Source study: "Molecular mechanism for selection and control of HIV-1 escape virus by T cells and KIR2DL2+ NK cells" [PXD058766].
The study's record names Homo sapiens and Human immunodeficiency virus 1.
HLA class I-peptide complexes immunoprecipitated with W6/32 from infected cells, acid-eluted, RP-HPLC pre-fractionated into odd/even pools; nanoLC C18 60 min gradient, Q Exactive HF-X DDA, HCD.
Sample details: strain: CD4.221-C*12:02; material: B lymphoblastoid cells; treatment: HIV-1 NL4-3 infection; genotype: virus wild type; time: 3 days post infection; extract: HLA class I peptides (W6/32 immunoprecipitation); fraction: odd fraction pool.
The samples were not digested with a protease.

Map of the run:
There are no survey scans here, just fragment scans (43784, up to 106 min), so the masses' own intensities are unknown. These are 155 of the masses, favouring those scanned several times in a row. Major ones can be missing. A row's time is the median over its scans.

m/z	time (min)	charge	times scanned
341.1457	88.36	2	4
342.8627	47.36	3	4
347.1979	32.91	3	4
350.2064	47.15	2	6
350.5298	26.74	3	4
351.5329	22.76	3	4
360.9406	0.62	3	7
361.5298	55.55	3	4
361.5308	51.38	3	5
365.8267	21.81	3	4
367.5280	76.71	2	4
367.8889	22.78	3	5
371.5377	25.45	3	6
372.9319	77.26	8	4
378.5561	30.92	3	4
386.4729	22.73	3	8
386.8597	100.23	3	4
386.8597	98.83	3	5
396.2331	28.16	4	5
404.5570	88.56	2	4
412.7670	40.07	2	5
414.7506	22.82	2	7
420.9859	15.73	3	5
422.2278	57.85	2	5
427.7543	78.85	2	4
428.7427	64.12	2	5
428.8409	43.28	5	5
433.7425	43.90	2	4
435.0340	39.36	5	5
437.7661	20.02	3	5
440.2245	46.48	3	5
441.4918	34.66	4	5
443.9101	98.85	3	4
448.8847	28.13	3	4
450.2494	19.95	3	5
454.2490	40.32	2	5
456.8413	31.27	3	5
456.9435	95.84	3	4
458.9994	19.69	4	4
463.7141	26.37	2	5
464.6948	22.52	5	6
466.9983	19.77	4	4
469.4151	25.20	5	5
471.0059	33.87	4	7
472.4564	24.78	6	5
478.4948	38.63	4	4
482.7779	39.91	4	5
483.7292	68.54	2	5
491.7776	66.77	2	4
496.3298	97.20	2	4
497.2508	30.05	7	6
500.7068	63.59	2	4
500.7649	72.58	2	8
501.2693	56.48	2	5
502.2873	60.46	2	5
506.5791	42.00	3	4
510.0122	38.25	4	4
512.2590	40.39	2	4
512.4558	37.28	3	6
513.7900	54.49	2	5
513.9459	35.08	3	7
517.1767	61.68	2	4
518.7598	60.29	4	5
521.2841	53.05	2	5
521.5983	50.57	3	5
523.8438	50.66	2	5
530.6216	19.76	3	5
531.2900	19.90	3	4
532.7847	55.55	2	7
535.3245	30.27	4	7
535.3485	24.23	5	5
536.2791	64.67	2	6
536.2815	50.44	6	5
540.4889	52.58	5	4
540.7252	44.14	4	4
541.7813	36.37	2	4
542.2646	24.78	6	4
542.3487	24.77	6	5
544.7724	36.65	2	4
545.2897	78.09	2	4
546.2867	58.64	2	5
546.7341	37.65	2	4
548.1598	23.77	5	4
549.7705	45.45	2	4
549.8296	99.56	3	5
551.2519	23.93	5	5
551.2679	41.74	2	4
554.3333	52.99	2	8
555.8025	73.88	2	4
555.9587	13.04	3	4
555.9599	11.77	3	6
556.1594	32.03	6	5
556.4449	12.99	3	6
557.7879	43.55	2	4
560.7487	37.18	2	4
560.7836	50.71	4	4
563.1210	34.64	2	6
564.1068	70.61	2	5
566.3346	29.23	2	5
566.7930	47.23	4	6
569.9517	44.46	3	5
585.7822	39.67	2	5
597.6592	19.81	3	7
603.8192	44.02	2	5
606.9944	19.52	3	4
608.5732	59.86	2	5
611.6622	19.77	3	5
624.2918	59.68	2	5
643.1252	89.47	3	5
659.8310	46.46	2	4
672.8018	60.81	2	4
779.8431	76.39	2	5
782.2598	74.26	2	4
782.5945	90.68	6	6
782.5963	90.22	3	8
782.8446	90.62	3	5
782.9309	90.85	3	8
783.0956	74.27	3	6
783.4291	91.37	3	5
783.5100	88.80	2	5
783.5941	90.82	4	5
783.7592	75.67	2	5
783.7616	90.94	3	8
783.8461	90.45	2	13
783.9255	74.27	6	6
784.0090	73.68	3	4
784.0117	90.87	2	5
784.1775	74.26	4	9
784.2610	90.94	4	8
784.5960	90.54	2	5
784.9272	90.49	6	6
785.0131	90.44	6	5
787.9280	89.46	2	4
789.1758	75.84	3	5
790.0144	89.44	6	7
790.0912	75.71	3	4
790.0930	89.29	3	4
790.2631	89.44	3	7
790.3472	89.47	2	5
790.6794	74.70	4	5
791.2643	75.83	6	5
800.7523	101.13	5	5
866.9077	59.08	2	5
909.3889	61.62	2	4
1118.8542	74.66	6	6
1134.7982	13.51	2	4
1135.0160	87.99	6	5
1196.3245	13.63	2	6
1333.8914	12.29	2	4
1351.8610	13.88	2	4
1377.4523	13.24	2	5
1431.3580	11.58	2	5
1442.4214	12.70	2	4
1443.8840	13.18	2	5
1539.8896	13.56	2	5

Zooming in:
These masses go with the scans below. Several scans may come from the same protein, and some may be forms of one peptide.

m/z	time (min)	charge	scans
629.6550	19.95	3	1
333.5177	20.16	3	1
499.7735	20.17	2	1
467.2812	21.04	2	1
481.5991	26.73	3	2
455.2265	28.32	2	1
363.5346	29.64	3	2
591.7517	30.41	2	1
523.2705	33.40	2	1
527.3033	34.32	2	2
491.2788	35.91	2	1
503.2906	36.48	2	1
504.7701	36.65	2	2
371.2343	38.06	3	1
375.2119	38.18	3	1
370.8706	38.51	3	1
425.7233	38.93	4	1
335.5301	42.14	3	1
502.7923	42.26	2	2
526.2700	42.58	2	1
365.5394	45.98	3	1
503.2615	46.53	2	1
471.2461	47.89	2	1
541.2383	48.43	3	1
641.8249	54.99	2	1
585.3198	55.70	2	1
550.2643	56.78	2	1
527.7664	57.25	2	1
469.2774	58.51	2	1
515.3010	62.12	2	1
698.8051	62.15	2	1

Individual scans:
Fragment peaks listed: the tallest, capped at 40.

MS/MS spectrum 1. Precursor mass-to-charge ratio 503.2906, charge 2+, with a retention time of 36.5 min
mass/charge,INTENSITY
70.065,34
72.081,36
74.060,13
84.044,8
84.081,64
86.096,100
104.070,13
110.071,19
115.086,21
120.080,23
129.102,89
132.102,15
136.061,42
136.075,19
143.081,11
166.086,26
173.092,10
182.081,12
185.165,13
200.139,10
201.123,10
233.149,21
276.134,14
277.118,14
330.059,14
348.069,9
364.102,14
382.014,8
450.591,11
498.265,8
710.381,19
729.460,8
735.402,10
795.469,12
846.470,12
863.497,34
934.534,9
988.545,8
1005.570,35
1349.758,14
Best match: AAKEKALQF
ID confidence: 0.99
Ion assignments: 84.044 is Imm-E-H2O, 84.081 is Imm-K-NH3, 86.096 is Imm-L/I, 115.086 is a2, 120.080 is Imm-F, 143.081 is b2, 166.086 is y1, 276.134 is y2-H2O, 277.118 is y2-NH3, 735.402 is y6, 846.470 is y7-NH3, 863.497 is y7, 934.534 is y8, 1005.570 is parent

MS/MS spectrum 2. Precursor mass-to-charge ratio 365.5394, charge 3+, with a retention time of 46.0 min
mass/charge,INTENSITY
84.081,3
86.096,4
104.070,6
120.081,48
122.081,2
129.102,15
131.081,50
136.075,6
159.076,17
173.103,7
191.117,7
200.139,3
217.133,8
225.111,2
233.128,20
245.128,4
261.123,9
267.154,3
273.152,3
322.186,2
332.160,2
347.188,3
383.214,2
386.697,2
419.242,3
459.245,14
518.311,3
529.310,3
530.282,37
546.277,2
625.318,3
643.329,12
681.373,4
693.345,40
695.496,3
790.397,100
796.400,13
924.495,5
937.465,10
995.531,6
Best match: VAKDYVRLM
ID confidence: 0.90
Ion assignments: 84.081 is Imm-K-NH3, 86.096 is Imm-L/I, 136.075 is Imm-Y, 419.242 is y3, 518.311 is y4, 681.373 is y5, 796.400 is y6, 924.495 is y7, 995.531 is y8

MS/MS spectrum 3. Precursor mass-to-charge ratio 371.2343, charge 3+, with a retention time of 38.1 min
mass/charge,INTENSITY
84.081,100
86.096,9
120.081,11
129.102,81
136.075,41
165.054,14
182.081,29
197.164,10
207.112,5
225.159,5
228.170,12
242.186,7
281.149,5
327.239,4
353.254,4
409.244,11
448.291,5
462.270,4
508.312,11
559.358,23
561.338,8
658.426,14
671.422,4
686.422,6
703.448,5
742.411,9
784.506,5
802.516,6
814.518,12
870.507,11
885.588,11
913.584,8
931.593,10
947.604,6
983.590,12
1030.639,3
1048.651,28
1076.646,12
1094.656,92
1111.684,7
Best match: KIKSFVKVY
ID confidence: 0.99
Ion assignments: 84.081 is Imm-K-NH3, 86.096 is Imm-L/I, 120.081 is Imm-F, 136.075 is Imm-Y, 182.081 is y1, 225.159 is b2-NH3, 242.186 is b2, 281.149 is y2, 327.239 is int VKV, 353.254 is b3-NH3, 409.244 is y3, 462.270 is int KSFV, 508.312 is y4, 686.422 is b6-NH3, 703.448 is b6, 742.411 is y6, 814.518 is b7-NH3, 870.507 is y7, 913.584 is b8-NH3, 983.590 is y8, 1111.684 is parent

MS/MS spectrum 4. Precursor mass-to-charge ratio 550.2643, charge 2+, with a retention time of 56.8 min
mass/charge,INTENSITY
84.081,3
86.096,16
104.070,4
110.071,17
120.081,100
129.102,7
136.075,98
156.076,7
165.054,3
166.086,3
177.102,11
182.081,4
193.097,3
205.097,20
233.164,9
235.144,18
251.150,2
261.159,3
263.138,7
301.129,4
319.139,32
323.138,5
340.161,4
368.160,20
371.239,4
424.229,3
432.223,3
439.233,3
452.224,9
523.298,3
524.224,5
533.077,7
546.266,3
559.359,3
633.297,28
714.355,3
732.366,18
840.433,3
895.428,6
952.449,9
Best match: FGYVSNIHY
ID confidence: 0.99
Ion assignments: 86.096 is Imm-L/I, 110.071 is Imm-H, 120.081 is Imm-F, 136.075 is Imm-Y, 177.102 is a2, 182.081 is y1, 205.097 is b2, 235.144 is int YV-CO, 251.150 is int IH, 263.138 is int YV, 301.129 is y2-H2O, 319.139 is y2, 340.161 is a3, 368.160 is b3, 432.223 is y3, 452.224 is int SNIH, 546.266 is y4, 633.297 is y5, 714.355 is y6-H2O, 732.366 is y6, 895.428 is y7, 952.449 is y8

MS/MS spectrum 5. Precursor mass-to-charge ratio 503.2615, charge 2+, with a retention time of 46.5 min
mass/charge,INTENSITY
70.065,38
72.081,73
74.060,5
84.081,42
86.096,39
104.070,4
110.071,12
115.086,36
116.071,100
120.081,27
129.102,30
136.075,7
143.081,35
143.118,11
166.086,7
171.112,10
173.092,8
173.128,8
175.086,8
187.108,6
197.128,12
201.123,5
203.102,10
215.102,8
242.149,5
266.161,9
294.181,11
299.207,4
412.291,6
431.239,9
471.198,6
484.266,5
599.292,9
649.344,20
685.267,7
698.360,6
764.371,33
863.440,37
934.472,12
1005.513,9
Best match: AAVDFAHKF
ID confidence: 0.99
Ion assignments: 72.081 is Imm-V, 84.081 is Imm-K-NH3, 110.071 is Imm-H, 115.086 is a2, 120.081 is Imm-F, 143.081 is b2, 143.118 is int AV-CO, 166.086 is y1, 171.112 is int AV, 187.108 is int VD-CO, 215.102 is int VD, 242.149 is b3, 266.161 is int HK, 294.181 is y2, 431.239 is y3, 471.198 is int DFAH, 484.266 is y4-H2O, 649.344 is y5, 764.371 is y6, 863.440 is y7, 934.472 is y8, 1005.513 is parent

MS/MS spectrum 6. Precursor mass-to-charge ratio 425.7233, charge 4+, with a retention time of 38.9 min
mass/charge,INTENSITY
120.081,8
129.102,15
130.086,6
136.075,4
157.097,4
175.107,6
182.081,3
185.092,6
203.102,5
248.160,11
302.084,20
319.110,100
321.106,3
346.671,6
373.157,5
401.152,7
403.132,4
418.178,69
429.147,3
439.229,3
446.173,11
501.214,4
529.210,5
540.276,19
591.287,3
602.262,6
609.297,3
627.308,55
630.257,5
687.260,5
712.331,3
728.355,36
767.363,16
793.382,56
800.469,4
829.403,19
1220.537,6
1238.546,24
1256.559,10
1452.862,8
Best match: KKEM(ox)LDVKFMADTK
ID confidence: 0.45
Alternatives: KKEMLDVKFM(ox)ADTK (confidence 0.10); something unlisted (confidence 0.45)
Ion assignments (first sequence): 120.081 is Imm-F, 129.102 is b2++, 130.086 is y1-NH3, 248.160 is y2, 712.331 is y6

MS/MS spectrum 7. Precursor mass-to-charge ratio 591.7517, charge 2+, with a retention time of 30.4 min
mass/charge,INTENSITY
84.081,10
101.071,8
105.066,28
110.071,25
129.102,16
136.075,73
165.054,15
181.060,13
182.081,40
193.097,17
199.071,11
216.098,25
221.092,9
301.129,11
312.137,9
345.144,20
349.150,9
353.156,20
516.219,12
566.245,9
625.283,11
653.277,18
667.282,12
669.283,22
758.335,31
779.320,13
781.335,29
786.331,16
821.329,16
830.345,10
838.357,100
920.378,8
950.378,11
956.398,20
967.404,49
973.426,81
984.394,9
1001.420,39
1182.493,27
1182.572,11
Best match: SQHYHQGYY
ID confidence: 0.99
Ion assignments: 101.071 is Imm-Q, 110.071 is Imm-H, 136.075 is Imm-Y, 182.081 is y1, 193.097 is int GY-CO, 199.071 is b2-NH3, 216.098 is b2, 221.092 is int GY, 301.129 is int HY, 345.144 is y2, 349.150 is int QGY, 353.156 is b3, 516.219 is b4, 566.245 is int QHYH, 625.283 is a5, 653.277 is b5, 667.282 is y5, 781.335 is b6, 821.329 is b7-NH3, 830.345 is y6, 838.357 is b7, 950.378 is y7-NH3, 967.404 is y7, 973.426 is a8, 984.394 is b8-NH3, 1001.420 is b8, 1182.493 is parent

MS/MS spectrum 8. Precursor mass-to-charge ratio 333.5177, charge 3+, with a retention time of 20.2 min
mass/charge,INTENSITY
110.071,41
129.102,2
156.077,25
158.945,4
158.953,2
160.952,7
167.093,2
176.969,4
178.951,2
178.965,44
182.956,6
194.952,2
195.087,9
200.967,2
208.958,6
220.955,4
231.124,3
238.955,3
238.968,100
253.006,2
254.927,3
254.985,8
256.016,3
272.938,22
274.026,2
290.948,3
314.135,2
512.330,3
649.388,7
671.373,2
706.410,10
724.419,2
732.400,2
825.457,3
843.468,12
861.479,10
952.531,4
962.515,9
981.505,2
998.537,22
Best match: HGHGRIGKH
ID confidence: 0.90
Ion assignments: 110.071 is Imm-H, 156.077 is y1, 167.093 is a2, 195.087 is b2, 314.135 is b3-H2O, 825.457 is b8-H2O, 843.468 is b8, 861.479 is y8, 998.537 is parent

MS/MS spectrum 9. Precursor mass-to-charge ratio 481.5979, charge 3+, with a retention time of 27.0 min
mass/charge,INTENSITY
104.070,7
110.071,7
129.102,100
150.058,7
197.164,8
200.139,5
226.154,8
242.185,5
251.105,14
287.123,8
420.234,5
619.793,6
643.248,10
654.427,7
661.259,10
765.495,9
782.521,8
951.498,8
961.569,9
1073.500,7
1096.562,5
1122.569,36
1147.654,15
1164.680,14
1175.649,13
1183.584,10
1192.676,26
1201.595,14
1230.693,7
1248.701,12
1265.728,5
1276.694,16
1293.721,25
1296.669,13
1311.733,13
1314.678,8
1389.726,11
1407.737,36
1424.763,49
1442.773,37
Best match: KIKNLGKTGDHTM
ID confidence: 0.99
Ion assignments: 110.071 is Imm-H, 150.058 is y1, 242.185 is b2, 251.105 is y2, 643.248 is y6-H2O, 654.427 is b6, 661.259 is y6, 765.495 is b7-NH3, 782.521 is b7, 1073.500 is y10, 1164.680 is a11, 1175.649 is b11-NH3, 1183.584 is y11-H2O, 1192.676 is b11, 1201.595 is y11, 1265.728 is a12, 1276.694 is b12-NH3, 1293.721 is b12, 1296.669 is y12-H2O, 1314.678 is y12, 1442.773 is parent

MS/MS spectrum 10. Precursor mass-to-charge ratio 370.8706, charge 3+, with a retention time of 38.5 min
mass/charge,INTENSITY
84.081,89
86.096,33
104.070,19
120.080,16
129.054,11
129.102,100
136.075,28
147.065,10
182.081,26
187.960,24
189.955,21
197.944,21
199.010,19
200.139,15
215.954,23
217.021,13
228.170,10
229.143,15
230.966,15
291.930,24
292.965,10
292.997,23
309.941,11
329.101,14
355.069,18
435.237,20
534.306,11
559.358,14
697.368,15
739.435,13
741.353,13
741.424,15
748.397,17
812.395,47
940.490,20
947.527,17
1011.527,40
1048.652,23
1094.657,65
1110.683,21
Compared with scan 2, the neutral mass is about 15.99 Da heavier. Moved by the same mass: that scan's y3 to 435.237, y4 to 534.306, y5 to 697.368, y6 to 812.395, y7 to 940.490.
Best match: VAKDYVRLM(ox)
ID confidence: 0.99
Ion assignments: 84.081 is Imm-K-NH3, 86.096 is Imm-L/I, 136.075 is Imm-Y, 435.237 is y3, 534.306 is y4, 697.368 is y5, 748.397 is y6-CH4SO, 812.395 is y6, 940.490 is y7, 947.527 is y8-CH4SO, 1011.527 is y8

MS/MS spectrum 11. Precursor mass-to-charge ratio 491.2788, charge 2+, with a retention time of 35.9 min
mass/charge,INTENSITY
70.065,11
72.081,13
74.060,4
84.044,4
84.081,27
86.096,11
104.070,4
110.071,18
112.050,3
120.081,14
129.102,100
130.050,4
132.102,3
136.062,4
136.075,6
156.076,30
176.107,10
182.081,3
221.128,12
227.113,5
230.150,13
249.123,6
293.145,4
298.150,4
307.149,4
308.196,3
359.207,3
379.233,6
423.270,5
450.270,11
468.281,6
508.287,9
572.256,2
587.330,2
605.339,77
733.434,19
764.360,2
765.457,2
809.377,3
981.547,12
Best match: FTKPPIAAH
ID confidence: 0.99
Ion assignments: 70.065 is Imm-P, 74.060 is Imm-T, 84.081 is Imm-K-NH3, 86.096 is Imm-L/I, 110.071 is Imm-H, 120.081 is Imm-F, 156.076 is y1, 221.128 is a2, 227.113 is y2, 230.150 is int TK, 249.123 is b2, 298.150 is y3, 308.196 is int PPI, 359.207 is b3-H2O, 379.233 is int PPIA, 450.270 is int PPIAA, 508.287 is y5, 605.339 is y6, 733.434 is y7, 981.547 is parent

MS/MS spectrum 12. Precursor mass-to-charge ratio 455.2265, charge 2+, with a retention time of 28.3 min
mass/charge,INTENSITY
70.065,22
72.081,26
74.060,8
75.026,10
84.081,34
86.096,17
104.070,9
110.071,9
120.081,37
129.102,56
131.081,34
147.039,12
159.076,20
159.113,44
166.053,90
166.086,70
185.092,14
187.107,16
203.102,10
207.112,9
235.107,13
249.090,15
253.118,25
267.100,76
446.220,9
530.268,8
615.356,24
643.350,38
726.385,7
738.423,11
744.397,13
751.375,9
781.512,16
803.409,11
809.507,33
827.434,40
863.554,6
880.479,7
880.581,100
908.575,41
Best match: SASRAGITM(ox)
ID confidence: 0.99
Ion assignments: 74.060 is Imm-T, 86.096 is Imm-L/I, 131.081 is a2, 159.076 is b2, 166.053 is y1, 203.102 is y2-CH4SO, 249.090 is y2-H2O, 267.100 is y2, 446.220 is parent-H2O++, 530.268 is b6, 615.356 is a7, 643.350 is b7, 726.385 is b8-H2O, 744.397 is b8, 751.375 is y7

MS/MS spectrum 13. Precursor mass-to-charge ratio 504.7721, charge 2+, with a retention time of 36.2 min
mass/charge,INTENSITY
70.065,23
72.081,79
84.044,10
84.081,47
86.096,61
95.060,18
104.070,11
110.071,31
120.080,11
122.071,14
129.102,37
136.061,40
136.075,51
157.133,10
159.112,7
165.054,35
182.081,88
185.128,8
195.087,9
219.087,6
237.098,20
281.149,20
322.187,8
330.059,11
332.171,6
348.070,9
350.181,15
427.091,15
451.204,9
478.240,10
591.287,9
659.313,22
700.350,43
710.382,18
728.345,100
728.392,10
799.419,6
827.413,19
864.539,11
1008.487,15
Best match: LAKEQASVY
ID confidence: 0.80
Alternatives: something unlisted (confidence 0.20)
Ion assignments: 72.081 is Imm-V, 84.044 is Imm-E-H2O, 84.081 is Imm-K-NH3, 86.096 is Imm-L/I, 136.075 is Imm-Y, 157.133 is a2, 182.081 is y1, 185.128 is b2, 281.149 is y2, 710.382 is b7-H2O, 728.392 is b7

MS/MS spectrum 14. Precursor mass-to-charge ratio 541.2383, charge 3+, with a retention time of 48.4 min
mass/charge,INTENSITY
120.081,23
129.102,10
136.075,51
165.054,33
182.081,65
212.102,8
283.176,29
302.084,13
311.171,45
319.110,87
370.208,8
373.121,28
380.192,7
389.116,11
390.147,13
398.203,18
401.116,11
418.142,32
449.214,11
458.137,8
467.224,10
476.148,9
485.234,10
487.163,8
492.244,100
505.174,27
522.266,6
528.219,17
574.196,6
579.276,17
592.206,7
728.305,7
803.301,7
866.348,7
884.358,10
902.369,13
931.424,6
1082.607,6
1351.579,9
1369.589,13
Best match: HGDFAYGTYRSNFS
ID confidence: 0.60
Alternatives: something unlisted (confidence 0.40)
Ion assignments: 120.081 is Imm-F, 136.075 is Imm-Y, 528.219 is b5, 931.424 is y8, 1351.579 is b12-H2O, 1369.589 is b12

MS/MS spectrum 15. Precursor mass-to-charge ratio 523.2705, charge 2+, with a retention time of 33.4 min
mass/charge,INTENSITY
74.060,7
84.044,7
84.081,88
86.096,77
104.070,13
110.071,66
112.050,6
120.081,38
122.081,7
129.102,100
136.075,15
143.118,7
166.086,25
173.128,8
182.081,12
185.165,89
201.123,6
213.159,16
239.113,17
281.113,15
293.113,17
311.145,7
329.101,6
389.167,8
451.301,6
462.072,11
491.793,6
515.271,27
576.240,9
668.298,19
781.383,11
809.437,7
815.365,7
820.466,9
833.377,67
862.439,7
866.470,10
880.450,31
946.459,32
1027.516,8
Best match: VIKEHGTDF
ID confidence: 0.99
Ion assignments: 74.060 is Imm-T, 84.044 is Imm-E-H2O, 84.081 is Imm-K-NH3, 86.096 is Imm-L/I, 110.071 is Imm-H, 120.081 is Imm-F, 166.086 is y1, 185.165 is a2, 213.159 is b2, 281.113 is y2, 576.240 is y5, 815.365 is y7-H2O, 833.377 is y7, 862.439 is b8-H2O, 880.450 is b8, 946.459 is y8

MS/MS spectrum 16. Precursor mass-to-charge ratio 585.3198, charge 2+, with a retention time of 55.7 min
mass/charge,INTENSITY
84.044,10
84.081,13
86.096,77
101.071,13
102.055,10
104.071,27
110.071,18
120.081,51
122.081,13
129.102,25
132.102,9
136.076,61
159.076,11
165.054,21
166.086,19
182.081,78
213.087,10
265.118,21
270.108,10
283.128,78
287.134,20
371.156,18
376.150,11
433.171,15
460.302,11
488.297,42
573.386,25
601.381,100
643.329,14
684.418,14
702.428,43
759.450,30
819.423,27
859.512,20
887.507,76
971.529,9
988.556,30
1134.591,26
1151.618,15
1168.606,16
Best match: RAFIITGQTY
ID confidence: 0.99
Ion assignments: 84.044 is Imm-Q-NH3, 86.096 is Imm-L/I, 101.071 is Imm-Q, 120.081 is Imm-F, 136.076 is Imm-Y, 159.076 is int TG, 182.081 is y1, 265.118 is y2-H2O, 283.128 is y2, 287.134 is int TGQ, 460.302 is a4, 488.297 is b4, 573.386 is a5, 601.381 is b5, 684.418 is b6-H2O, 702.428 is b6, 759.450 is b7, 859.512 is a8, 887.507 is b8, 971.529 is b9-NH3, 988.556 is b9

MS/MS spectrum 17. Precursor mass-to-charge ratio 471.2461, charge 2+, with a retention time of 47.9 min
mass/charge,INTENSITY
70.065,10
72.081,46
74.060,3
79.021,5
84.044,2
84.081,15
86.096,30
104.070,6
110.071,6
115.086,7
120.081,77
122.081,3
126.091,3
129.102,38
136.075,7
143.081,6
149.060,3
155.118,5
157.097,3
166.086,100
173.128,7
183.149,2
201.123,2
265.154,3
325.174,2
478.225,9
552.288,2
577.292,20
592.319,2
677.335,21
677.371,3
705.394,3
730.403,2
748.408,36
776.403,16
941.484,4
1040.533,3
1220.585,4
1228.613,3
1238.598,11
Best match: AAARSYGVF
ID confidence: 0.90
Ion assignments: 72.081 is Imm-V, 115.086 is a2, 120.081 is Imm-F, 129.102 is int GV-CO, 136.075 is Imm-Y, 143.081 is b2, 157.097 is int GV, 166.086 is y1, 265.154 is y2, 677.335 is b7, 748.408 is a8, 776.403 is b8, 941.484 is parent

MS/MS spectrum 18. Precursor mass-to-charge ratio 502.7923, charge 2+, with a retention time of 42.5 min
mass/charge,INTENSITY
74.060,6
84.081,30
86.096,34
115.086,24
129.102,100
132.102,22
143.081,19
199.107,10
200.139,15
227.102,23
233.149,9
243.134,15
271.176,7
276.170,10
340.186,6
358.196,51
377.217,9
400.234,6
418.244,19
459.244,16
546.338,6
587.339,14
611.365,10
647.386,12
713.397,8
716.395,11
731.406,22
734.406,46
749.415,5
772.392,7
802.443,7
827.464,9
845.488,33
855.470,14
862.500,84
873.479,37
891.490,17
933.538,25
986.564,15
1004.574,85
Best match: AAKFKTPEL
ID confidence: 0.99
Ion assignments: 74.060 is Imm-T, 84.081 is Imm-K-NH3, 86.096 is Imm-L/I, 115.086 is a2, 132.102 is y1, 143.081 is b2, 199.107 is int TP, 200.139 is int AK, 227.102 is int PE, 243.134 is y2-H2O, 271.176 is b3, 276.170 is int KF, 340.186 is y3-H2O, 358.196 is y3, 377.217 is int FKT, 400.234 is b4-H2O, 418.244 is b4, 459.244 is y4, 546.338 is b5, 587.339 is y5, 647.386 is b6, 716.395 is y6-H2O, 734.406 is y6, 845.488 is a8, 855.470 is b8-H2O, 862.500 is y7, 873.479 is b8, 933.538 is y8, 1004.574 is parent

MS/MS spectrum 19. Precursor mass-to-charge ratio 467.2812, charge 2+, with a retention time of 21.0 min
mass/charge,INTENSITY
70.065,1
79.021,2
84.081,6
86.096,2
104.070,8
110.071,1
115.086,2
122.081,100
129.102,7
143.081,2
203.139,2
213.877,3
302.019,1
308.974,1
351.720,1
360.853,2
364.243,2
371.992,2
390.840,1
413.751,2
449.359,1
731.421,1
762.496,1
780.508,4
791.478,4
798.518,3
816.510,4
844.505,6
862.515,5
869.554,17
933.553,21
Best match: AAM(ox)GKKKIA
ID confidence: 0.90
Ion assignments: 84.081 is Imm-K-NH3, 86.096 is Imm-L/I, 115.086 is a2, 143.081 is b2, 203.139 is y2, 413.751 is b8-H2O++, 731.421 is b7, 780.508 is b8-CH4SO, 791.478 is y7, 798.518 is y8-CH4SO, 816.510 is a8, 844.505 is b8, 862.515 is y8, 933.553 is parent

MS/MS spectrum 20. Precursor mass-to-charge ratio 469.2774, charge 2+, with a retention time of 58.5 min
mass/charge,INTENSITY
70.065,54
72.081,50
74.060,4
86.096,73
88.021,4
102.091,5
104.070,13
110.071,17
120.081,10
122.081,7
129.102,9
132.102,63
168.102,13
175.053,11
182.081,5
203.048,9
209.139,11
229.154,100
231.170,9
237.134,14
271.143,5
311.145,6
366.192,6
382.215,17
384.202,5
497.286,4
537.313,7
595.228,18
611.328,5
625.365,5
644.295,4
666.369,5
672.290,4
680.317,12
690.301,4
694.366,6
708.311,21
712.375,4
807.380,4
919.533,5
Best match: QAITALAHL
ID confidence: 0.40
Alternatives: something unlisted (confidence 0.60)
Ion assignments: 74.060 is Imm-T, 86.096 is Imm-L/I, 110.071 is Imm-H, 132.102 is y1, 625.365 is y6

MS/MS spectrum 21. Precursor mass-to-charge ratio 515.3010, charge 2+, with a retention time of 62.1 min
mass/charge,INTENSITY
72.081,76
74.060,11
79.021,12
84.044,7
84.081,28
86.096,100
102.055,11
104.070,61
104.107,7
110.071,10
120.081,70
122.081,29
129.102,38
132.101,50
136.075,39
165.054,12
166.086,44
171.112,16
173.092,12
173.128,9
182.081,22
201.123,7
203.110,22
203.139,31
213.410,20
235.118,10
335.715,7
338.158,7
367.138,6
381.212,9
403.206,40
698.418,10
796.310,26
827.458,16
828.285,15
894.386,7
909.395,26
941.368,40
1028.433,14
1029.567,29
Best match: TVRELVEAL
ID confidence: 0.70
Alternatives: KASKSPVEAI (confidence 0.20)
Ion assignments (first sequence): 72.081 is Imm-V, 74.060 is a1, 84.044 is Imm-E-H2O, 86.096 is Imm-L/I, 102.055 is Imm-E, 132.101 is y1, 173.128 is a2, 201.123 is b2, 203.139 is y2, 698.418 is b6, 827.458 is b7

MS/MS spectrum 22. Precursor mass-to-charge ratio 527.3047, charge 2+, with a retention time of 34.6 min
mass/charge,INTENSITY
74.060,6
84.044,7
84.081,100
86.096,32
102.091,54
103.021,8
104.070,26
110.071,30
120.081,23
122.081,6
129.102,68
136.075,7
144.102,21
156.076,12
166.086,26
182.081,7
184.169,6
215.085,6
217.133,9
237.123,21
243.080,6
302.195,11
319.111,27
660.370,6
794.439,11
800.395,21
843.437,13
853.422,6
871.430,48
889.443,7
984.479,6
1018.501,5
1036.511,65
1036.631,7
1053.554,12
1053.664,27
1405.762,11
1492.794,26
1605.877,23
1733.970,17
Best match: not identified

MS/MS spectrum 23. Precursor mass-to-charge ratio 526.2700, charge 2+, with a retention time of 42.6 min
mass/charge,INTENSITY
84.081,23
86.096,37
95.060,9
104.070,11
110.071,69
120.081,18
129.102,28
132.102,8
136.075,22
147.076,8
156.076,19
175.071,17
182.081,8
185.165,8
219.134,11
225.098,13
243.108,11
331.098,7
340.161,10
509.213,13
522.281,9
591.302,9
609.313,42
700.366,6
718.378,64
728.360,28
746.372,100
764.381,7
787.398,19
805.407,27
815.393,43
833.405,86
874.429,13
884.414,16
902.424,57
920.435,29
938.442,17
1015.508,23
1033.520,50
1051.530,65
Best match: RAFFSHSSL
ID confidence: 0.99
Ion assignments: 86.096 is Imm-L/I, 110.071 is Imm-H, 120.081 is Imm-F, 132.102 is y1, 147.076 is int SS-CO, 175.071 is int SS, 219.134 is y2, 225.098 is int SH, 522.281 is b4, 591.302 is b5-H2O, 609.313 is b5, 718.378 is a6, 728.360 is b6-H2O, 746.372 is b6, 805.407 is a7, 815.393 is b7-H2O, 833.405 is b7, 902.424 is b8-H2O, 920.435 is b8, 1051.530 is parent

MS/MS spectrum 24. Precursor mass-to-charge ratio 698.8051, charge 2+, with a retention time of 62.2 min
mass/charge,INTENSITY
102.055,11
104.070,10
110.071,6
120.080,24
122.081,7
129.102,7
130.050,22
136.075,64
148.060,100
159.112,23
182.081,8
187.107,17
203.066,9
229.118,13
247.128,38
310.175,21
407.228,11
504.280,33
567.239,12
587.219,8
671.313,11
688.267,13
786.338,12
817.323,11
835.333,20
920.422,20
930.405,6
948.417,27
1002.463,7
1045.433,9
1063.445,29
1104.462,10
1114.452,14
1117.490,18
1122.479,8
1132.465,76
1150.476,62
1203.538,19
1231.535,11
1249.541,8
Best match: GGYDGHTFLDSVE
ID confidence: 0.99
Ion assignments: 102.055 is Imm-E, 110.071 is Imm-H, 120.080 is Imm-F, 130.050 is y1-H2O, 136.075 is Imm-Y, 148.060 is y1, 159.112 is int SV-CO, 187.107 is int SV, 203.066 is int DS, 229.118 is y2-H2O, 247.128 is y2, 587.219 is b6, 688.267 is b7, 817.323 is b8-H2O, 835.333 is b8, 920.422 is a9, 930.405 is b9-H2O, 948.417 is b9, 1045.433 is b10-H2O, 1063.445 is b10, 1122.479 is a11, 1132.465 is b11-H2O, 1150.476 is b11, 1231.535 is b12-H2O, 1249.541 is b12

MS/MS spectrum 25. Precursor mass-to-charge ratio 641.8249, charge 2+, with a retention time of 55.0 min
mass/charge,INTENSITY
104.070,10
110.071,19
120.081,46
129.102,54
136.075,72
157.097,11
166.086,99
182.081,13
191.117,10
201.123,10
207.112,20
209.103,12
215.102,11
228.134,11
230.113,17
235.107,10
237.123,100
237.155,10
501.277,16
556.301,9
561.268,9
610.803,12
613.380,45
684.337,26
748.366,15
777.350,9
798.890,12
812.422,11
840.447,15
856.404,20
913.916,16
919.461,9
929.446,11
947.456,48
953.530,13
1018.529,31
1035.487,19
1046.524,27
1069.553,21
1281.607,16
Best match: YAKNGQDLGVAF
ID confidence: 0.90
Ion assignments: 120.081 is Imm-F, 129.102 is int GV-CO, 136.075 is Imm-Y, 157.097 is int GV, 166.086 is y1, 207.112 is a2, 228.134 is int GVA, 235.107 is b2, 237.123 is y2, 777.350 is b7, 919.461 is a9, 929.446 is b9-H2O, 947.456 is b9, 1018.529 is a10, 1046.524 is b10

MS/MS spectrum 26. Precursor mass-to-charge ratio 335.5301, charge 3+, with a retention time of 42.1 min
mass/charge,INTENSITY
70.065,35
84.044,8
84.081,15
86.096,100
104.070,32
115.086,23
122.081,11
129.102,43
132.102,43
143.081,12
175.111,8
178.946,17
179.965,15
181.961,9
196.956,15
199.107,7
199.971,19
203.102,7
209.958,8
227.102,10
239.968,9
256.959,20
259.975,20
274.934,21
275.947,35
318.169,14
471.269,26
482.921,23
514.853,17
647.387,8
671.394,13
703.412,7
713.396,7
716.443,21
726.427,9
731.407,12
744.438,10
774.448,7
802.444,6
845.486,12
The same neutral mass as scan 18, in a different charge state and at about the same time. Recurring here: scan 18's b2, b6 and y1.
Best match: AAKFKTPEL
ID confidence: 0.98
Ion assignments: 70.065 is Imm-P, 84.044 is Imm-E-H2O, 84.081 is Imm-K-NH3, 86.096 is Imm-L/I, 115.086 is a2, 132.102 is y1, 143.081 is b2, 647.387 is b6, 716.443 is a7, 726.427 is b7-H2O, 744.438 is b7, 845.486 is y7-NH3

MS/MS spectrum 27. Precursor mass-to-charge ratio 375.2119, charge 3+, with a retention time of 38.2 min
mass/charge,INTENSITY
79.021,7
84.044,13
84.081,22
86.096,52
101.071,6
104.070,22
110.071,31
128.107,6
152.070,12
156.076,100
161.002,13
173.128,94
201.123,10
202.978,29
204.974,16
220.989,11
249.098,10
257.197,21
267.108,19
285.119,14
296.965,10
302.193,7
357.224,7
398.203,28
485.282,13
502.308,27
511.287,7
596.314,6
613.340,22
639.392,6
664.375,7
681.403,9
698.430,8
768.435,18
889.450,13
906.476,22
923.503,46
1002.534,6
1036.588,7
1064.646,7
Best match: SIRQQILEH
ID confidence: 0.99
Ion assignments: 84.044 is Imm-E-H2O, 86.096 is Imm-L/I, 101.071 is Imm-Q, 110.071 is Imm-H, 156.076 is y1, 173.128 is a2, 201.123 is b2, 267.108 is y2-H2O, 285.119 is y2, 357.224 is b3, 398.203 is y3, 485.282 is b4, 511.287 is y4, 596.314 is b5-NH3, 613.340 is b5, 906.476 is y7-NH3, 923.503 is y7, 1036.588 is y8

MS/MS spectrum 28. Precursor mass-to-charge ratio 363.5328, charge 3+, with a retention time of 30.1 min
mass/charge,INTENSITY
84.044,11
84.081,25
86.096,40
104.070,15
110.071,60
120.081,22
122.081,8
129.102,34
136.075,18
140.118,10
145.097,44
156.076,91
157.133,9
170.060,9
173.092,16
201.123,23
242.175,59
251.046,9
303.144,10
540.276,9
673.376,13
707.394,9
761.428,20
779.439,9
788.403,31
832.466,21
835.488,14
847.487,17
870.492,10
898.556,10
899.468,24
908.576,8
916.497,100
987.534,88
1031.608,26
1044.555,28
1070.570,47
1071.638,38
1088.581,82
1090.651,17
Best match: TAKDRTLFH
ID confidence: 0.99
Ion assignments: 84.081 is Imm-K-NH3, 86.096 is Imm-L/I, 110.071 is Imm-H, 120.081 is Imm-F, 145.097 is a2, 156.076 is y1, 173.092 is b2, 303.144 is y2, 673.376 is y5, 788.403 is y6, 899.468 is y7-NH3, 916.497 is y7, 987.534 is y8, 1088.581 is parent

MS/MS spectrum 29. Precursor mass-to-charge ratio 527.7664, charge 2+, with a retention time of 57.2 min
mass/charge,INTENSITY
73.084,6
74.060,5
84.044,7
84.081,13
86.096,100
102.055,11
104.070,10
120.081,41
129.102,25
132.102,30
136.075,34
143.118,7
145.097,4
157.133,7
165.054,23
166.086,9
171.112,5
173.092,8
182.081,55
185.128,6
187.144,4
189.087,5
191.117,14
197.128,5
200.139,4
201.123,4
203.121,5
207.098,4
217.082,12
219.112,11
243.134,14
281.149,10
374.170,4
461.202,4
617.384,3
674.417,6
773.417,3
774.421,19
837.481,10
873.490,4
Best match: no confident match

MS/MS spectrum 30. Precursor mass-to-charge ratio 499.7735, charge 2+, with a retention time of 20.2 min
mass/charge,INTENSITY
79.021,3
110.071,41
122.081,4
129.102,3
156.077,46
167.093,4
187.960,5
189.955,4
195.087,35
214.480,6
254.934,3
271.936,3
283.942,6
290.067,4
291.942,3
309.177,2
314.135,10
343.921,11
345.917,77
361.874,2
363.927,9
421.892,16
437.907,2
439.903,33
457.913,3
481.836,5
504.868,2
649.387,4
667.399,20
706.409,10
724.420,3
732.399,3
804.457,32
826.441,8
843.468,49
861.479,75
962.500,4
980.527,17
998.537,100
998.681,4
Same neutral mass as scan 8, in a different charge state and at about the same time. Recurring here: scan 8's b2, b8, y1 and y8.
Best match: HGHGRIGKH
ID confidence: 0.99
Ion assignments: 110.071 is Imm-H, 156.077 is y1, 167.093 is a2, 195.087 is b2, 314.135 is b3-H2O, 667.399 is y6, 804.457 is y7, 826.441 is b8-NH3, 843.468 is b8, 861.479 is y8, 998.537 is parent

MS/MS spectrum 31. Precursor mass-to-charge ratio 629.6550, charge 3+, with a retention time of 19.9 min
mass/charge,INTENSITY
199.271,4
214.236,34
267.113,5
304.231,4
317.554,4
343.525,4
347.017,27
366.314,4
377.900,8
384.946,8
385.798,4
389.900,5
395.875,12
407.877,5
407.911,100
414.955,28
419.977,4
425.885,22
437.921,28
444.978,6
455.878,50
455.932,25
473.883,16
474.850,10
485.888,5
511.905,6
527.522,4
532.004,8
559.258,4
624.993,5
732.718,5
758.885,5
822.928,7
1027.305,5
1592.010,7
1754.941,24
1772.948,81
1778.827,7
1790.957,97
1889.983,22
Best match: no reliable match

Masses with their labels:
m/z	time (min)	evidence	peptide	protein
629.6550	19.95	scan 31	unassigned	-
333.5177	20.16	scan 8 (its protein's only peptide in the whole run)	HGHGRIGKH	RPL27A (rests on one peptide)
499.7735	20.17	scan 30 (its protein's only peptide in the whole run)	HGHGRIGKH	RPL27A (rests on one peptide)
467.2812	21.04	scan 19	AAM(ox)GKKKIA	RPL27
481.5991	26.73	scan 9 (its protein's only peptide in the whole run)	KIKNLGKTGDHTM	QTRT2 (rests on one peptide)
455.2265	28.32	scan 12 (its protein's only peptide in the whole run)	SASRAGITM(ox)	CCNH (rests on one peptide)
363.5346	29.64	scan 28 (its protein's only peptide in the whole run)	TAKDRTLFH	MTMR10 (rests on one peptide)
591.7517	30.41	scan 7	SQHYHQGYY	HNRNPU
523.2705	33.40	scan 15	VIKEHGTDF	ABRAXAS2
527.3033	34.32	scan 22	unassigned	-
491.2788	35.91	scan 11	FTKPPIAAH	RANBP2
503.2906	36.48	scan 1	AAKEKALQF	CCT6A
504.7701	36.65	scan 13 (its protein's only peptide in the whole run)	LAKEQASVY (uncertain)	ZC3H12A, if the peptide is right (rests on one peptide)
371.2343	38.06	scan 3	KIKSFVKVY	RPL27
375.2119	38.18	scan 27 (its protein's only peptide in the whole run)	SIRQQILEH	ANKRD18A (rests on one peptide)
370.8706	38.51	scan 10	VAKDYVRLM(ox)	GTPBP4
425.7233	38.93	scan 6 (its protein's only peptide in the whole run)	KKEM(ox)LDVKFMADTK (only a guess)	FLOT2, if the peptide is right (rests on one peptide)
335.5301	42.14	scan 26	AAKFKTPEL	RANBP2 (or a close relative)
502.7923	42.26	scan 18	AAKFKTPEL	RANBP2 (or a close relative)
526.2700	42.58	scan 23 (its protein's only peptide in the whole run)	RAFFSHSSL	ZNF490 (rests on one peptide)
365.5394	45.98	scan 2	VAKDYVRLM	GTPBP4
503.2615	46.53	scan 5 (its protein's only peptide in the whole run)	AAVDFAHKF	SH2B2 (rests on one peptide)
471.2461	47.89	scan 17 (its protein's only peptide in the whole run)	AAARSYGVF	SMIM10L3 (rests on one peptide)
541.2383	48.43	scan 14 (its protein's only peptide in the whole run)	HGDFAYGTYRSNFS (uncertain)	SEC16A, if the peptide is right (rests on one peptide)
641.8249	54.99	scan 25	YAKNGQDLGVAF	HNRNPU
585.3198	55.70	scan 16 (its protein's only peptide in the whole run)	RAFIITGQTY	ADSL (rests on one peptide)
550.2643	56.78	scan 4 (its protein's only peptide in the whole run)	FGYVSNIHY	CHAF1B (rests on one peptide)
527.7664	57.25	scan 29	unassigned	-
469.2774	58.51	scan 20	QAITALAHL (only a guess)	GTPBP4, if the peptide is right
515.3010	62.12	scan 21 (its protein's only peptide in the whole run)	TVRELVEAL (uncertain)	NFKB1, if the peptide is right (rests on one peptide)
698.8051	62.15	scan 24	GGYDGHTFLDSVE	KEAP1

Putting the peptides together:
- Scans 3 and 19: 2 peptides of Large ribosomal subunit protein eL27 (RPL27, P61353). These scans cover residues 55-63 and 67-75 of its 136 residues.
- Scans 7 and 25: 2 peptides of Heterogeneous nuclear ribonucleoprotein U (HNRNPU, Q00839). These scans cover residues 421-432 and 817-825 of its 825 residues.
- Scans 11, 18 and 26: 2 peptides of E3 SUMO-protein ligase RanBP2 (RANBP2, P49792). These scans cover residues 981-989 and 2123-2131 of its 3224 residues. 1 of the peptides could also come from a close relative.